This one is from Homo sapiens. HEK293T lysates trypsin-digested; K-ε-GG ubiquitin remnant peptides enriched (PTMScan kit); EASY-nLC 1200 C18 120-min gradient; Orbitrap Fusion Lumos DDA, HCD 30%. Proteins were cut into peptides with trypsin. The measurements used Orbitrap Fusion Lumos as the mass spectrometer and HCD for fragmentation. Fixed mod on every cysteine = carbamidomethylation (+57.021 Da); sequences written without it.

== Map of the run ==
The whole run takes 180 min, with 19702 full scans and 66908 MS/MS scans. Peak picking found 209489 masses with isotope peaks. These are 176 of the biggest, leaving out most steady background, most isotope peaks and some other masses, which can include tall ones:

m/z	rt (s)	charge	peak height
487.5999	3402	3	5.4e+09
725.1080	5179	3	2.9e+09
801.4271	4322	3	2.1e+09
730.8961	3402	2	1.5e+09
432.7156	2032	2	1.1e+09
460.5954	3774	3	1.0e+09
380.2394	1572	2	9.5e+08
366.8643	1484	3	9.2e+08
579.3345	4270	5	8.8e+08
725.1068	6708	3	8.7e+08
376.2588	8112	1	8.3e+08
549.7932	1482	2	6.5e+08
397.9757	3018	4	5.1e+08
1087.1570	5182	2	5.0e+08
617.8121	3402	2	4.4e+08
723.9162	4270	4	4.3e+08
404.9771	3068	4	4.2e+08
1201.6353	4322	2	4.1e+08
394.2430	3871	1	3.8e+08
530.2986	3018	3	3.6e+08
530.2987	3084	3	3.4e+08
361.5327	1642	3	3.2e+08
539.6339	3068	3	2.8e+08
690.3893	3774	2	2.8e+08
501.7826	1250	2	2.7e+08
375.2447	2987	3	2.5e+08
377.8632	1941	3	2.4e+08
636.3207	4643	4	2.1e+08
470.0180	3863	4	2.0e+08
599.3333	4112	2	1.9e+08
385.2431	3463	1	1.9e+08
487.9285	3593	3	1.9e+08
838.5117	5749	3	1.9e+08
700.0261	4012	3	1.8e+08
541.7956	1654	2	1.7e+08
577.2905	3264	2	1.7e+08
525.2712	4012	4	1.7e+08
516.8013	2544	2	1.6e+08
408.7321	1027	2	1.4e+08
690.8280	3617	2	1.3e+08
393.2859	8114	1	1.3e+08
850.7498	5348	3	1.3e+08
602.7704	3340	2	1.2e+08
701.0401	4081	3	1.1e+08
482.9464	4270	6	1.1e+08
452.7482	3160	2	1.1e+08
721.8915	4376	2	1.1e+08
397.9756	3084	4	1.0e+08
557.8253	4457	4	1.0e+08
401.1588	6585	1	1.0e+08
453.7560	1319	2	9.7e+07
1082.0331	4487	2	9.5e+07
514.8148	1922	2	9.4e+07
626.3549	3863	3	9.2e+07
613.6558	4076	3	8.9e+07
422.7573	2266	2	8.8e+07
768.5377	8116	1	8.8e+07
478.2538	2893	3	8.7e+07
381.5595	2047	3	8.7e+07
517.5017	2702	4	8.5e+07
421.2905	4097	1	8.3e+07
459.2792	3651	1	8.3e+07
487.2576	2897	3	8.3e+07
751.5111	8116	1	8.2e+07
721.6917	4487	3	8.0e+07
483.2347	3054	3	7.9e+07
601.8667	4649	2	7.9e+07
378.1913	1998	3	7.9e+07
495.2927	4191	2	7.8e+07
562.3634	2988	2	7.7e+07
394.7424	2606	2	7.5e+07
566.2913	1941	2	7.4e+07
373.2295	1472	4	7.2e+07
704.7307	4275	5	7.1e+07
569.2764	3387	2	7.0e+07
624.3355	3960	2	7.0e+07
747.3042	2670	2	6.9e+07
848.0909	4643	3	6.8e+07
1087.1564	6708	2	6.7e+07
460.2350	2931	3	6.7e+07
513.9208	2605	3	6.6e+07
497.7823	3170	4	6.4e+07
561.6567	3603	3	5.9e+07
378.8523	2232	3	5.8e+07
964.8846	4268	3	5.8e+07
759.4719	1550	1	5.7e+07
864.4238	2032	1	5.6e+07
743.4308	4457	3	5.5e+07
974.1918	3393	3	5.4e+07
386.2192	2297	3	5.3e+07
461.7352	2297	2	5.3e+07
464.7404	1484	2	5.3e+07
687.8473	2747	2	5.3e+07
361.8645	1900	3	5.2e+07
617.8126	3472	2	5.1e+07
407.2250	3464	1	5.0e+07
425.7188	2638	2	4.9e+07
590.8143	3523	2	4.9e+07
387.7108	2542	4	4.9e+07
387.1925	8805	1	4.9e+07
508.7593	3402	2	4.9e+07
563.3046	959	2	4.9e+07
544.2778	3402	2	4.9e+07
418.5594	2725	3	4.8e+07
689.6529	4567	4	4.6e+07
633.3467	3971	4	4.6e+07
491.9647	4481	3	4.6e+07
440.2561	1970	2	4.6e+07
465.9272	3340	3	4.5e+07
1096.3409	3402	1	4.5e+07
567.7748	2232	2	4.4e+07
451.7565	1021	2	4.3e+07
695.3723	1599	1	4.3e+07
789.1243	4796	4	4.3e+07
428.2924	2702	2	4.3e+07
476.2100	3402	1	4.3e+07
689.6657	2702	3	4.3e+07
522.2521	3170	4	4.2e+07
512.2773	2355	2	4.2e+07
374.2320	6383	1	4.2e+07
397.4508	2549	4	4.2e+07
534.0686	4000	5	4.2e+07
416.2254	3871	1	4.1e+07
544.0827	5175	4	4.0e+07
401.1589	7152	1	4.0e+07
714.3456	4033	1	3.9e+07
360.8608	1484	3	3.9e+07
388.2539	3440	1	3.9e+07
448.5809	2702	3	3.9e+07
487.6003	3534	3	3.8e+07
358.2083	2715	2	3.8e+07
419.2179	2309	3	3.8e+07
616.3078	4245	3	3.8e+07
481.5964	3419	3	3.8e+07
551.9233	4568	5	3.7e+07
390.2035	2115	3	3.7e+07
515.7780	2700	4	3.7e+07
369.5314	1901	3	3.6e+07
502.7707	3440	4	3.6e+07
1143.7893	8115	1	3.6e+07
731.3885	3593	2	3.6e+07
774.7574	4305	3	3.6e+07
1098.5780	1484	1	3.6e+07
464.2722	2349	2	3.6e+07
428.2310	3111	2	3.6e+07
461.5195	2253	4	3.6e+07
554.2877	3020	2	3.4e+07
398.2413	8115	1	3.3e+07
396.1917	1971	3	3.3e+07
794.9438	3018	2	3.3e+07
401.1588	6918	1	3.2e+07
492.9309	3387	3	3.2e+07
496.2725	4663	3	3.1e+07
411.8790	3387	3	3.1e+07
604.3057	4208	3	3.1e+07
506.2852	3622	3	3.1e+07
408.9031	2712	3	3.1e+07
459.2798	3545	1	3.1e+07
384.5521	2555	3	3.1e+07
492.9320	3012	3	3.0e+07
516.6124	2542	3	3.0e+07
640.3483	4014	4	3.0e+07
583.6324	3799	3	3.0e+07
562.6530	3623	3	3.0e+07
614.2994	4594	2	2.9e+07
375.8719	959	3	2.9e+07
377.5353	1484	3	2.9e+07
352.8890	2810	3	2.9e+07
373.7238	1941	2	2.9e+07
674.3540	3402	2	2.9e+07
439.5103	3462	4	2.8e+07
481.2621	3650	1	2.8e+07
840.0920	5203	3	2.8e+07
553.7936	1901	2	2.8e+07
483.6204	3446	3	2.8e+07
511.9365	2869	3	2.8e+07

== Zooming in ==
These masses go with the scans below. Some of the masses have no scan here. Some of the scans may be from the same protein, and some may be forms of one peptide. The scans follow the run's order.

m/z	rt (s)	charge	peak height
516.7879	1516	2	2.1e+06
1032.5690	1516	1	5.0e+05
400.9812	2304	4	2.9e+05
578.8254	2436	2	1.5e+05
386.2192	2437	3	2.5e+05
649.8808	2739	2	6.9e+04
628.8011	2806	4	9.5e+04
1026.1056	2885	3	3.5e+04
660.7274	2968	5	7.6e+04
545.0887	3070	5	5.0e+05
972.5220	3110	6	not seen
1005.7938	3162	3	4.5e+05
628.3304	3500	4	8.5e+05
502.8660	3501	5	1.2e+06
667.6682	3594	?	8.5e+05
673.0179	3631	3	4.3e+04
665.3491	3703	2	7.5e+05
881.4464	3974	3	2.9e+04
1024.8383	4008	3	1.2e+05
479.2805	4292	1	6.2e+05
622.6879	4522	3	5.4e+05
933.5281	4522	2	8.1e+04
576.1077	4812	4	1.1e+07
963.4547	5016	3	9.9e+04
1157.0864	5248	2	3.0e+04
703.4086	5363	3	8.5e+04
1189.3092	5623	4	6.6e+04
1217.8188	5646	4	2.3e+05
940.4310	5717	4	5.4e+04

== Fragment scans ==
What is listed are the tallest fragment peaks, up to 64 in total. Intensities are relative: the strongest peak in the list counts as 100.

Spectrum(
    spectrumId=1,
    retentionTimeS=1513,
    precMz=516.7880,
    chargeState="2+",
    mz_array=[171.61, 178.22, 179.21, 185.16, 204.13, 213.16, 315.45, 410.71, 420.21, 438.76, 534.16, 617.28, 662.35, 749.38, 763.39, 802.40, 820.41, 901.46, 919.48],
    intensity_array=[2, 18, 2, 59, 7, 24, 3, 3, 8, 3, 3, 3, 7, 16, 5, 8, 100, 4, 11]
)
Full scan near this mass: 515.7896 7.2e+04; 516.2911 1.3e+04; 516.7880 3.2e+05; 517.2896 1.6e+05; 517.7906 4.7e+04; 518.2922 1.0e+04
Peak annotations: y2 +GK at 204.13, y4 +TD at 420.21, y5 +K(gg) at 662.35, y6 +S at 749.38, y7 +A at 820.41, y7 2+ at 410.71, y8 +V at 919.48, b2 +LV at 213.16, y7-H2O at 802.40, y8-H2O at 901.46, a2 at 185.16
Possible peptides:
1. LVASK(gg)TDGK | almost certain

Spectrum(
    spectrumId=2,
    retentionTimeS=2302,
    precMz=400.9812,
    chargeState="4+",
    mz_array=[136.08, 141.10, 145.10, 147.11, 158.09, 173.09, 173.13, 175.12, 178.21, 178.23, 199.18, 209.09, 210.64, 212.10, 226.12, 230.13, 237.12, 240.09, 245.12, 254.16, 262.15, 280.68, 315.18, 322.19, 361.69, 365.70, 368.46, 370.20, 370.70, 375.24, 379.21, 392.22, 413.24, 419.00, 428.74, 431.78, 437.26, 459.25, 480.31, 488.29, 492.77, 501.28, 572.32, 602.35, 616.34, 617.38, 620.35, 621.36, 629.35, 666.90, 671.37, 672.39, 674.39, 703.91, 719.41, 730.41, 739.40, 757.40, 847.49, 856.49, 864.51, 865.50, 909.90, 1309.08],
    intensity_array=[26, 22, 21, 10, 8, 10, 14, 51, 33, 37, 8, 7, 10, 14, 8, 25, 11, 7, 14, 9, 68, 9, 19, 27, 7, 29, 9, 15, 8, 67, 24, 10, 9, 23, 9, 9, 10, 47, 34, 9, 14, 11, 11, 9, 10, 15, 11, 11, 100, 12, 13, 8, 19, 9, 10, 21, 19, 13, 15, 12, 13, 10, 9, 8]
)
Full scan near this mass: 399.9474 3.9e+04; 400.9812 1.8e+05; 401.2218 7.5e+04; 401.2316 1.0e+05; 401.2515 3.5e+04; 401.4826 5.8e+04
Peak annotations: y1 +R at 175.12, y2 +S at 262.15, y3 +L at 375.24, y4 +K(gg) at 617.38, b7 at 757.40, b7 2+ at 379.21, b8 +V at 856.49, b8 2+ at 428.74, b9 2+ +Q at 492.77, y1-NH3 at 158.09, y2-NH3 at 245.12, b7-H2O at 739.40, b7-H2O 2+ at 370.20, b7-NH3 2+ at 370.70, int PRPPAT at 620.35
Possible peptides:
1. HPRPPATVQK(gg)LSR | almost certain

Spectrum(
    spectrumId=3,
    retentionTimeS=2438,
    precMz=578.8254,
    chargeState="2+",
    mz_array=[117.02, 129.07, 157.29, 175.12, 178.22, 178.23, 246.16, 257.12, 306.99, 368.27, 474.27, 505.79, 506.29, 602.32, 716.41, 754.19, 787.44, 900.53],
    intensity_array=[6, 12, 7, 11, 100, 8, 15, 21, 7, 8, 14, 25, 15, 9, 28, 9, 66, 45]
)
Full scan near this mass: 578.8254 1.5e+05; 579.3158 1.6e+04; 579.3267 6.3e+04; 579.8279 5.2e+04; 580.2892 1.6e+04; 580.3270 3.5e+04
Peak annotations: y1 +R at 175.12, y2 +A at 246.16, y4 +DI at 474.27, y5 +K(gg) at 716.41, y6 +A at 787.44, y7 +L at 900.53, b2 +GA at 129.07, b3 +Q at 257.12, y8-H2O 2+ at 505.79, y8-NH3 2+ at 506.29
Possible peptides:
1. GAQLAK(gg)DIAR | almost certain

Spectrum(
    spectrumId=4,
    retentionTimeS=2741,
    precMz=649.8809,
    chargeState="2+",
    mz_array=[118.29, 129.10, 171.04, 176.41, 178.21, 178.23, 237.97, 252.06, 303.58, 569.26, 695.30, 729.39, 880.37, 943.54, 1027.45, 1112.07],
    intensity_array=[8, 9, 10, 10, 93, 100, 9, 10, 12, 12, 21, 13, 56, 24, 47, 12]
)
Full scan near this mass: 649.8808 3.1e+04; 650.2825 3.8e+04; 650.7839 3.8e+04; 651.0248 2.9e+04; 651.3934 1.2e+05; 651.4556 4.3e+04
Peak annotations: y6 at 729.39, y8 +TL at 943.54
Possible peptides:
1. LK(gg)TLLVNNNR | about even

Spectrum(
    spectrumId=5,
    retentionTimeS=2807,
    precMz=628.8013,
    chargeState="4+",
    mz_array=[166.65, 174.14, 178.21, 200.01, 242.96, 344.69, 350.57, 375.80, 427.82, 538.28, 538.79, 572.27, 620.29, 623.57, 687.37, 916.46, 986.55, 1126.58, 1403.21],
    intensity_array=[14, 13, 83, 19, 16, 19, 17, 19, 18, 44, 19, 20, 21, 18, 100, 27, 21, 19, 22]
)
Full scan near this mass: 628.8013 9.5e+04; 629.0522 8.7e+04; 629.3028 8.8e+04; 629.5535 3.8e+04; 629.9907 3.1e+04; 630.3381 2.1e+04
Peak annotations: nothing assigned
Possible peptides: unknown

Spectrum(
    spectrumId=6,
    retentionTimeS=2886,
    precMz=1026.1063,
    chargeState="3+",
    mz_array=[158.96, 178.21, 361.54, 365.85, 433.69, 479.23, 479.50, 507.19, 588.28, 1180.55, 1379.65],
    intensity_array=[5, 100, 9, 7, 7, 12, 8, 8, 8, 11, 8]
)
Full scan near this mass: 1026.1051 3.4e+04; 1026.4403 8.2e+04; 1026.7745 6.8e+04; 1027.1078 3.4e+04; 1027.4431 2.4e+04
Peak annotations: y4 at 479.23, y11 at 1180.55, y13 +AQ at 1379.65, b6 at 588.28
Possible peptides:
1. SSGGK(gg)GGSCSQAACSNSAQGSDESLITCKA | about even

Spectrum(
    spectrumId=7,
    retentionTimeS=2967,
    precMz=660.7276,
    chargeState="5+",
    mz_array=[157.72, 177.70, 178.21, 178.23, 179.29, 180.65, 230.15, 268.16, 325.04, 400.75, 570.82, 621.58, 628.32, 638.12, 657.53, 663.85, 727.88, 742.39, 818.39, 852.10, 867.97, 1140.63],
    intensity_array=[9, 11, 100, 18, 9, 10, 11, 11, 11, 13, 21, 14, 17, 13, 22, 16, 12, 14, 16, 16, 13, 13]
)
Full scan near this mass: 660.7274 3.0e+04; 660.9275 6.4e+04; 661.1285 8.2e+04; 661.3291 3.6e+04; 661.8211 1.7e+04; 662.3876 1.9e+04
Peak annotations: nothing assigned
Possible peptides: unidentified

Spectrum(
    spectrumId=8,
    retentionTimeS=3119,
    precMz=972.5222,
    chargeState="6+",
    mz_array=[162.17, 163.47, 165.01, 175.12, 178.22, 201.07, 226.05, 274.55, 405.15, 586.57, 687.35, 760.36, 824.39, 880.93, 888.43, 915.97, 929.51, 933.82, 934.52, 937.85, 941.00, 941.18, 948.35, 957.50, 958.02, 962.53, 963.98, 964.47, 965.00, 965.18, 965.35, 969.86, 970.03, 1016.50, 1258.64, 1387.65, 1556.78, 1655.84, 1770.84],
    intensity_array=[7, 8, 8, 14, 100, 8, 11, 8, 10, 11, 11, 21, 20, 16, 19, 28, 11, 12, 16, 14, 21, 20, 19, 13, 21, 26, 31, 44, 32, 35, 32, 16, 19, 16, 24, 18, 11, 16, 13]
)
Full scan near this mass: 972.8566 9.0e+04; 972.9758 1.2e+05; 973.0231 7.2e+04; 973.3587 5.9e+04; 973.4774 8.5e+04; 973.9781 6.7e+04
Peak annotations: nothing assigned
Possible peptides: unassigned

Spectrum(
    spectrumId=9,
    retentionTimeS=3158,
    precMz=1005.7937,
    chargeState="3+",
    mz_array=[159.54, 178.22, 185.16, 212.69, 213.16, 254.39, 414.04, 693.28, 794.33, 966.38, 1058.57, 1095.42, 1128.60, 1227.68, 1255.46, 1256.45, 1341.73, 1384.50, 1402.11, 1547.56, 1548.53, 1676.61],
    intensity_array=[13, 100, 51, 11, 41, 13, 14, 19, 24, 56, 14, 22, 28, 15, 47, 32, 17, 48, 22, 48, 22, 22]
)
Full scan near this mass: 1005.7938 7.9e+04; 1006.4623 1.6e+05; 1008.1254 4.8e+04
Peak annotations: y5 at 693.28, y6 +T at 794.33, y8 +GD at 966.38, y9 +E at 1095.42, y10 +C at 1255.46, y11 +E at 1384.50, y12 +Y at 1547.56, y22 2+ at 1402.11, b2 +LV at 213.16, b9 at 1128.60, a2 at 185.16
Possible peptides:
1. LVASK(gg)TDGK(gg)IVQYECEGDTCQEEK | about even

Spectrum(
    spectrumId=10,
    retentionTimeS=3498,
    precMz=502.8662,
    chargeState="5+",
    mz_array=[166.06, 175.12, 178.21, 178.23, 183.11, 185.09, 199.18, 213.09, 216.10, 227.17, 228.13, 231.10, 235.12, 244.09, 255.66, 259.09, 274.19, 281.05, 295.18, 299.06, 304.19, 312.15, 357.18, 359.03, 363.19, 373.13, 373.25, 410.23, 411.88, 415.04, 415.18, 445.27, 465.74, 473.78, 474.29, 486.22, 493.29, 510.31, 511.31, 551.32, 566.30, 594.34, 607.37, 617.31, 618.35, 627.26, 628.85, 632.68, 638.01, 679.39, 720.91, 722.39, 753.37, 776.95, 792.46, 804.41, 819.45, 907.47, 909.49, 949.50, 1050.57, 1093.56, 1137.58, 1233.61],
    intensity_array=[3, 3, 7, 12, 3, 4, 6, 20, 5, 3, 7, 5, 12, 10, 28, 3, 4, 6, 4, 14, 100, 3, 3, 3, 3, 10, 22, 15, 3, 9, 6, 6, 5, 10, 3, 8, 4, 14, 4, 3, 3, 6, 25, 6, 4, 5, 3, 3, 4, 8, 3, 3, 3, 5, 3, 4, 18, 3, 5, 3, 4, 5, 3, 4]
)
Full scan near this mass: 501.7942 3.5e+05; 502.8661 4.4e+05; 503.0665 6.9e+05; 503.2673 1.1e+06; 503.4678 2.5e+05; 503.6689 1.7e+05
Peak annotations: y1 +R at 175.12, y2 +V at 274.19, y3 +V at 373.25, y4 +H at 510.31, y4 2+ at 255.66, y5 +P at 607.37, y5 2+ at 304.19, y6 +D at 722.39, y7 +P at 819.45, y7 2+ at 410.23, y11 at 1233.61, y11 2+ at 617.31, y16 3+ at 638.01, b2 +IN at 228.13, b3 +E at 357.18, b4 +E at 486.22, y4-NH3 at 493.29, y8-H2O 2+ at 465.74, int PS at 185.09, int PD at 213.09, int NE-CO at 216.10, int TE at 231.10, int PH at 235.12, int NE at 244.09, int EE at 259.09, int NEE at 373.13, int PSTE at 415.18, int SVK(gg)H at 566.30, int PSTEPD at 627.26
Possible peptides:
1. INEEISVK(gg)HLPSTEPDPHVVR | almost certain

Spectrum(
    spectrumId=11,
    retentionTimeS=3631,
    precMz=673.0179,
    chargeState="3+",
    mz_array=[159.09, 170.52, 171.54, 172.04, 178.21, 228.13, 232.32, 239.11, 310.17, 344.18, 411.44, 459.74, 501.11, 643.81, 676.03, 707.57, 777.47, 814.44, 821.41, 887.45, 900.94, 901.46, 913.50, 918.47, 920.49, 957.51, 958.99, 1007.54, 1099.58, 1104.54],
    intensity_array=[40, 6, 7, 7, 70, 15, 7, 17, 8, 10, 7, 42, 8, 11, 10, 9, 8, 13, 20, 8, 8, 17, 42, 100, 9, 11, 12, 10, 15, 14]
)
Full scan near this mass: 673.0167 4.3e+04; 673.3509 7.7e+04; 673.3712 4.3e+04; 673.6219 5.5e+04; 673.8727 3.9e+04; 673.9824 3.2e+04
Peak annotations: y6 at 821.41, y7 +P at 918.47, y7 2+ at 459.74, y8 +W at 1104.54, b8 at 814.44, b9 +V at 913.50, b10 +W at 1099.58, y15-NH3 2+ at 900.94, imm W at 159.09
Possible peptides:
1. KAEVTLDGVWPTDK(gg)TSR | highly likely

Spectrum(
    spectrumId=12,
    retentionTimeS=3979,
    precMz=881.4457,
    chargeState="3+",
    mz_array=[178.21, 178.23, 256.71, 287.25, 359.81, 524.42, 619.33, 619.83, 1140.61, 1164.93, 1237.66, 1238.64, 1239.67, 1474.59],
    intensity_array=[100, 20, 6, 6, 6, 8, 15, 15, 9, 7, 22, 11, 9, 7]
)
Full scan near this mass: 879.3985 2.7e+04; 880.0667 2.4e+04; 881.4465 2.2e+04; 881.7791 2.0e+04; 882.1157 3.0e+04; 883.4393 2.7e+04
Peak annotations: y10 at 1140.61, y11 +P at 1237.66, y11 2+ at 619.33
Possible peptides:
1. TEMK(gg)QGAPTSFLPPEASQLKPDR | about even

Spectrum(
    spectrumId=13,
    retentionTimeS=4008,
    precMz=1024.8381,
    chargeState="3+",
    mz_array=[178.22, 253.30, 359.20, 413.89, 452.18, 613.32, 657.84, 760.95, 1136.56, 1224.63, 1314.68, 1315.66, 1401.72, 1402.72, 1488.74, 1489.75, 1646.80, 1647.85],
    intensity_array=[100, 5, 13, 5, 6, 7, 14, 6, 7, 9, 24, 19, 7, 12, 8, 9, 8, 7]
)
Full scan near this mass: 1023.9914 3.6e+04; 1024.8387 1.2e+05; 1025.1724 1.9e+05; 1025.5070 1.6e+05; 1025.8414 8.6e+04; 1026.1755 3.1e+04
Peak annotations: y3 +PSR at 359.20, y13 at 1314.68, y13 2+ at 657.84, y14 +S at 1401.72, y15 +S at 1488.74, y17 +SA at 1646.80, b11 at 1224.63, b10-NH3 at 1136.56, y14 M+1 at 1402.72, y15 M+1 at 1489.75
Possible peptides:
1. QEIQEGQINIAMASASSPASSGGSGK(gg)LPSR | about even

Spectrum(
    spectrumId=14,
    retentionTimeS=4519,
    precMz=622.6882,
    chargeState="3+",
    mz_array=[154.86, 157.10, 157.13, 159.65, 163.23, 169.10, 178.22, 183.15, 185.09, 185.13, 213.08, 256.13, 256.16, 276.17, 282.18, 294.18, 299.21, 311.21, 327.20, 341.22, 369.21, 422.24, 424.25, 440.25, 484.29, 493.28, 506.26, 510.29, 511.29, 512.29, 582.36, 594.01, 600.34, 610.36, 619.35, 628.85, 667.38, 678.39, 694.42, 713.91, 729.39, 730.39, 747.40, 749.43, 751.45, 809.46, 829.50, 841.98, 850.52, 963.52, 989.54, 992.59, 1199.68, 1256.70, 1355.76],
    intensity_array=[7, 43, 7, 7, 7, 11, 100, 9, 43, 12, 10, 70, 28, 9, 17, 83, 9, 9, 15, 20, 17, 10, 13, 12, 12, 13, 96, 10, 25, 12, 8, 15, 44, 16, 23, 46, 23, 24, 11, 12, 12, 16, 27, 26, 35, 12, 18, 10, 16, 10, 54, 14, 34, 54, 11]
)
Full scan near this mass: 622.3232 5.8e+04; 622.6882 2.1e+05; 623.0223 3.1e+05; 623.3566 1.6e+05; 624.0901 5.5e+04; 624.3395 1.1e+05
Peak annotations: y2 +FK at 294.18, y4 +PD at 506.26, y5 +L at 619.35, y6 +Q at 747.40, y7 +K(gg) at 989.54, y9 +PI at 1199.68, y9 2+ at 600.34, y10 +G at 1256.70, y10 2+ at 628.85, y11 +V at 1355.76, y11 2+ at 678.39, y12 2+ +A at 713.91, y13 2+ +A at 749.43, b2 +SP at 185.09, b3 +A at 256.13, b4 +I at 369.21, b5 +A at 440.25, b6 +A at 511.29, b7 +V at 610.36, b8 +G at 667.38, y6-H2O at 729.39, y6-NH3 at 730.39, b5-H2O at 422.24, b6-H2O at 493.28, a2 at 157.10, a4 at 341.22, a7 at 582.36, int AI-CO at 157.13, int PA at 169.10, int AI at 185.13, int AIA at 256.16, int PAI at 282.18, int AIAA at 327.20, int PAIAA at 424.25, int IK(gg)Q at 484.29, int PIK(gg)QL at 694.42
Possible peptides:
1. SPAIAAVGPIK(gg)QLPDFK | almost certain

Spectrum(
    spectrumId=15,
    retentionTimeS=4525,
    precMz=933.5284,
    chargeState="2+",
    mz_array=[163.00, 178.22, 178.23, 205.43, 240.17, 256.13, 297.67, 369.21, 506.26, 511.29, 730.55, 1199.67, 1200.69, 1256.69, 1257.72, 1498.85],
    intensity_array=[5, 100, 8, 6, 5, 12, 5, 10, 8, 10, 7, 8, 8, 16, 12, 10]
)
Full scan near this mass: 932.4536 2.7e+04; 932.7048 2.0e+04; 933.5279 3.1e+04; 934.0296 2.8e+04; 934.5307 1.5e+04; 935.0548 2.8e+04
Same neutral mass as scan 14, at another charge and at about the same time. Shared peaks include scan 14's b3, b4, b6, y4, y9 and y10.
Peak annotations: y4 at 506.26, y9 at 1199.67, y10 +G at 1256.69, b3 +SPA at 256.13, b4 +I at 369.21, b6 +AA at 511.29
Possible peptides:
1. SPAIAAVGPIK(gg)QLPDFK | highly likely

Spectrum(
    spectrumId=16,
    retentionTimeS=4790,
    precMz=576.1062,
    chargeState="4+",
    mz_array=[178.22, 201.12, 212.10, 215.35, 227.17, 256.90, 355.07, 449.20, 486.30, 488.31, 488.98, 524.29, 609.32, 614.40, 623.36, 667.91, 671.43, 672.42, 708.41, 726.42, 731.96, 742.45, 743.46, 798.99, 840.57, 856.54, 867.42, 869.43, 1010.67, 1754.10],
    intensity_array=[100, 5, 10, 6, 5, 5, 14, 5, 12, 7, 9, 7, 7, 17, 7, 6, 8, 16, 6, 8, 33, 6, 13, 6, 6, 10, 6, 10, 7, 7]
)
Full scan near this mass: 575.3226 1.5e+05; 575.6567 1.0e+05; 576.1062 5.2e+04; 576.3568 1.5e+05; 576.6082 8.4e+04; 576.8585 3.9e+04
Peak annotations: nothing assigned
Possible peptides: unidentified

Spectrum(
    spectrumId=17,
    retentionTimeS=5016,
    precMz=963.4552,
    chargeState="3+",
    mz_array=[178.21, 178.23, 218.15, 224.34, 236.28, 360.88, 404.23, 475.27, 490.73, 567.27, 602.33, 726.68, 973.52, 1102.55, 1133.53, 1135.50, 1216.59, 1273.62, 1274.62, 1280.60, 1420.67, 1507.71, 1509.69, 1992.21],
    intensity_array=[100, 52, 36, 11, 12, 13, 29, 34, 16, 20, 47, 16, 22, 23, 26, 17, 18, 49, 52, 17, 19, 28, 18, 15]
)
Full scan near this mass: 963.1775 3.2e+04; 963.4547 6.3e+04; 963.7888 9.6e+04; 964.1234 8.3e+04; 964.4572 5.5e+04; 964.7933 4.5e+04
Peak annotations: y2 +AK at 218.15, y3 +W at 404.23, y4 +A at 475.27, y8 at 973.52, y9 +E at 1102.55, y10 +N at 1216.59, y11 +G at 1273.62, y12 +F at 1420.67, y13 +S at 1507.71, b11 at 1133.53, b11 2+ at 567.27, b12 +F at 1280.60, y11 M+1 at 1274.62
Possible peptides:
1. PSK(gg)ASASGFADFTSFGNEEQQLAWAK | highly likely

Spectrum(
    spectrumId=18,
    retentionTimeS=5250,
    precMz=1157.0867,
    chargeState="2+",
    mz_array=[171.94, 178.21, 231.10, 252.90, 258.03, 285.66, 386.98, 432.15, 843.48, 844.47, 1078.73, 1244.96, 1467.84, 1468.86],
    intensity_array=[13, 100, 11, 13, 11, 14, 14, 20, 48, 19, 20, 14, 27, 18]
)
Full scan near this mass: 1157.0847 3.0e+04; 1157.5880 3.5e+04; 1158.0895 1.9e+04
Peak annotations: y7 at 843.48, y13 at 1467.84, b3 +(ac)-MEE at 432.15
Possible peptides:
1. (ac)-MEELDGEPTVTLIPGVNSK(gg)K | about even
2. (ac)-MEELDGEPTVTLIPGVNSKK(gg) | less likely
Localization is not certain.

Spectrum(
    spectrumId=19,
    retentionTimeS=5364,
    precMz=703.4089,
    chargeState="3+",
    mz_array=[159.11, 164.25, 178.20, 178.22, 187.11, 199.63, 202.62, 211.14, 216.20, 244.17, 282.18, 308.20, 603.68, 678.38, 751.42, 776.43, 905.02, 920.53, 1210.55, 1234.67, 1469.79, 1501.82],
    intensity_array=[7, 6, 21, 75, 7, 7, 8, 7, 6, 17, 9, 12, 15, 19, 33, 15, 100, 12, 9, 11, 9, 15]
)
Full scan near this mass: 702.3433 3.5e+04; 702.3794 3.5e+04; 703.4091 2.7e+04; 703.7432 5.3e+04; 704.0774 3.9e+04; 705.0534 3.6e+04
Peak annotations: y2 +PK at 244.17, y6 at 678.38, y7 +K(gg) at 920.53, y10 +SNI at 1234.67, y13 +PAV at 1501.82, y13 2+ at 751.42, y16 2+ +PPI at 905.02, y16 3+ at 603.68, b2 +VS at 187.11, b3-H2O at 282.18, a2 at 159.11, int LP at 211.14, int LPP at 308.20
Possible peptides:
1. VSLPPIPAVSNIK(gg)SLSFPK | highly likely

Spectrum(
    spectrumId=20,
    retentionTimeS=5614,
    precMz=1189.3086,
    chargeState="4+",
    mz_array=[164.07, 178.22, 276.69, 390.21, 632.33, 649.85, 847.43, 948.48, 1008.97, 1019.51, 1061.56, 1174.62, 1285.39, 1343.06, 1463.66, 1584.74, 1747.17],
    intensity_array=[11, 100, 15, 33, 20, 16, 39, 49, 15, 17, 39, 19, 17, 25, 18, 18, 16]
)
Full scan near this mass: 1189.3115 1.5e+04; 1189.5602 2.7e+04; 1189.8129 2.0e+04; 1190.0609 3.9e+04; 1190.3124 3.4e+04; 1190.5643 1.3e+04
Peak annotations: y3 +SQR at 390.21, y5 +LE at 632.33, y7 +SQ at 847.43, y8 +T at 948.48, y9 +L at 1061.56, b8 at 1019.51
Possible peptides:
1. TDGK(gg)IVQYECEGDTCQEEKIDALQLEYSYLLTSQLESQR | about even
2. TDGKIVQYECEGDTCQEEK(gg)IDALQLEYSYLLTSQLESQR | less likely
Localization is not certain.

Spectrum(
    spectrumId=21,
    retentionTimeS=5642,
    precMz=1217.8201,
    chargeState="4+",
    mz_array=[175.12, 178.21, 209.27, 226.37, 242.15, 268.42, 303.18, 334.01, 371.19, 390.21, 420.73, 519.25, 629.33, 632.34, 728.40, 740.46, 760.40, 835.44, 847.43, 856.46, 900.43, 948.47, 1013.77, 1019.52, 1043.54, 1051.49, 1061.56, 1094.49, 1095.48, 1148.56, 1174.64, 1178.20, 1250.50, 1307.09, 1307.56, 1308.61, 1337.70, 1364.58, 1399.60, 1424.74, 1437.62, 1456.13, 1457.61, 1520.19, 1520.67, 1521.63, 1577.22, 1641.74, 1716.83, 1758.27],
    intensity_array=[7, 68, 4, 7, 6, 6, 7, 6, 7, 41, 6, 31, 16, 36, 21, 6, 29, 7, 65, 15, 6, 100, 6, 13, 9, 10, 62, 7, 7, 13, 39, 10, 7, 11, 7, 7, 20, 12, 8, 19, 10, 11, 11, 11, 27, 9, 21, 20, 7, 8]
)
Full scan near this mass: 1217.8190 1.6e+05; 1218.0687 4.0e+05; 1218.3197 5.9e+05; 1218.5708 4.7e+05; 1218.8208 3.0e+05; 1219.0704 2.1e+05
Peak annotations: y1 +R at 175.12, y2 +Q at 303.18, y3 +S at 390.21, y4 +E at 519.25, y5 +L at 632.34, y6 +Q at 760.40, y7 +S at 847.43, y8 +T at 948.47, y9 +L at 1061.56, y10 +L at 1174.64, y11 +Y at 1337.70, y12 +S at 1424.74, y14 +EY at 1716.83, b5 at 629.33, b6 +V at 728.40, b7 +Q at 856.46, b8 +Y at 1019.52, b9 +E at 1148.56, b10 +C at 1308.61, b11 +E at 1437.62, b22 2+ at 1399.60, b23 2+ +L at 1456.13, b24 2+ +Q at 1520.19, b24 3+ at 1013.77, b25 3+ +L at 1051.49, b26 3+ +E at 1094.49, y9-H2O at 1043.54, int LQ at 242.15, int QLE at 371.19
Possible peptides:
1. TDGK(gg)IVQYECEGDTCQEEK(gg)IDALQLEYSYLLTSQLESQR | highly likely

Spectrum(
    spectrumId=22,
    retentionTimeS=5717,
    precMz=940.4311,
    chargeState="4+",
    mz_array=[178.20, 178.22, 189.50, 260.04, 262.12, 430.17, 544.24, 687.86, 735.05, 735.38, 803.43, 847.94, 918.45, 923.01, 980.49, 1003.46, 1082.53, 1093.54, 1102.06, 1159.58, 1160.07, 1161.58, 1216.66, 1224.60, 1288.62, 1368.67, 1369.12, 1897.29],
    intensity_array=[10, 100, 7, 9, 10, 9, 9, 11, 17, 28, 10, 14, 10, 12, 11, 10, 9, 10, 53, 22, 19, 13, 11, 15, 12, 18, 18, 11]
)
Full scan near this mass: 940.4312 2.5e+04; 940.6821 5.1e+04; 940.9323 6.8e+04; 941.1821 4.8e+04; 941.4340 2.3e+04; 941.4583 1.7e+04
Peak annotations: y6 at 803.43, y7 +D at 918.45, y10 2+ +K(gg)TI at 687.86, y17 2+ at 1102.06, y17 3+ at 735.05, y18 2+ +D at 1159.58, y20 2+ +EE at 1288.62, y17-NH3 2+ at 1093.54, b4-H2O at 430.17, b5-NH3 at 544.24, y17 3+ M+1 at 735.38
Possible peptides:
1. ADFNLADFECEEDPFDNLELK(gg)TIDEKEELR | about even

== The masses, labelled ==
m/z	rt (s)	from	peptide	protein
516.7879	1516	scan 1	LVASK(gg)TDGK	BRAP
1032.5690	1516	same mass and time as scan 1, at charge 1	LVASK(gg)TDGK	BRAP
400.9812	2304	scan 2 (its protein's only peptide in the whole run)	HPRPPATVQK(gg)LSR	FGFR4 (rests on one peptide)
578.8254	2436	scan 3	GAQLAK(gg)DIAR	SNRPA1
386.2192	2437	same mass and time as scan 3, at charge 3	GAQLAK(gg)DIAR	SNRPA1
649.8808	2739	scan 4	LK(gg)TLLVNNNR (uncertain)	SNRPA1, if the peptide is right
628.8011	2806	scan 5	unlabelled	-
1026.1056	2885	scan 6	SSGGK(gg)GGSCSQAACSNSAQGSDESLITCKA (uncertain)	HLA-C, if the peptide is right
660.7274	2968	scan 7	unlabelled	-
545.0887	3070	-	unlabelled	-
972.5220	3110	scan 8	unlabelled	-
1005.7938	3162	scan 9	LVASK(gg)TDGK(gg)IVQYECEGDTCQEEK (only a guess)	BRAP, if the peptide is right
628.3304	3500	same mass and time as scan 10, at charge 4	INEEISVK(gg)HLPSTEPDPHVVR	HNRNPUL1
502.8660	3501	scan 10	INEEISVK(gg)HLPSTEPDPHVVR	HNRNPUL1
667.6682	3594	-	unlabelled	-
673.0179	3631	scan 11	KAEVTLDGVWPTDK(gg)TSR	NUP98
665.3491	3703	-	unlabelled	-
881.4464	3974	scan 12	TEMK(gg)QGAPTSFLPPEASQLKPDR (uncertain)	HNRNPUL1, if the peptide is right
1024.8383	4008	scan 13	QEIQEGQINIAMASASSPASSGGSGK(gg)LPSR (uncertain)	BRAP, if the peptide is right
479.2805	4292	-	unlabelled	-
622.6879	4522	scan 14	SPAIAAVGPIK(gg)QLPDFK	PMPCB
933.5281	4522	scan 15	SPAIAAVGPIK(gg)QLPDFK	PMPCB
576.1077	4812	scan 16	unlabelled	-
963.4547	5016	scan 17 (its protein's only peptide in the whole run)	PSK(gg)ASASGFADFTSFGNEEQQLAWAK	EPS15L1 (rests on one peptide)
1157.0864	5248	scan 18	(ac)-MEELDGEPTVTLIPGVNSK(gg)K (uncertain)	NUP85, if the peptide is right
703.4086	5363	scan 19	VSLPPIPAVSNIK(gg)SLSFPK	UBAP1
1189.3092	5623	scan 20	TDGK(gg)IVQYECEGDTCQEEKIDALQLEYSYLLTSQLESQR (uncertain)	BRAP, if the peptide is right
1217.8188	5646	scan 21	TDGK(gg)IVQYECEGDTCQEEK(gg)IDALQLEYSYLLTSQLESQR	BRAP
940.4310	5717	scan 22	ADFNLADFECEEDPFDNLELK(gg)TIDEKEELR (uncertain)	UBAP1, if the peptide is right

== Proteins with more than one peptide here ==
- Scans 1 and 21: 2 peptides of BRCA1-associated protein (BRAP, Q7Z569). These scans cover residues 377-420 of its 592 residues. Scans 9, 13 and 20 may belong here too.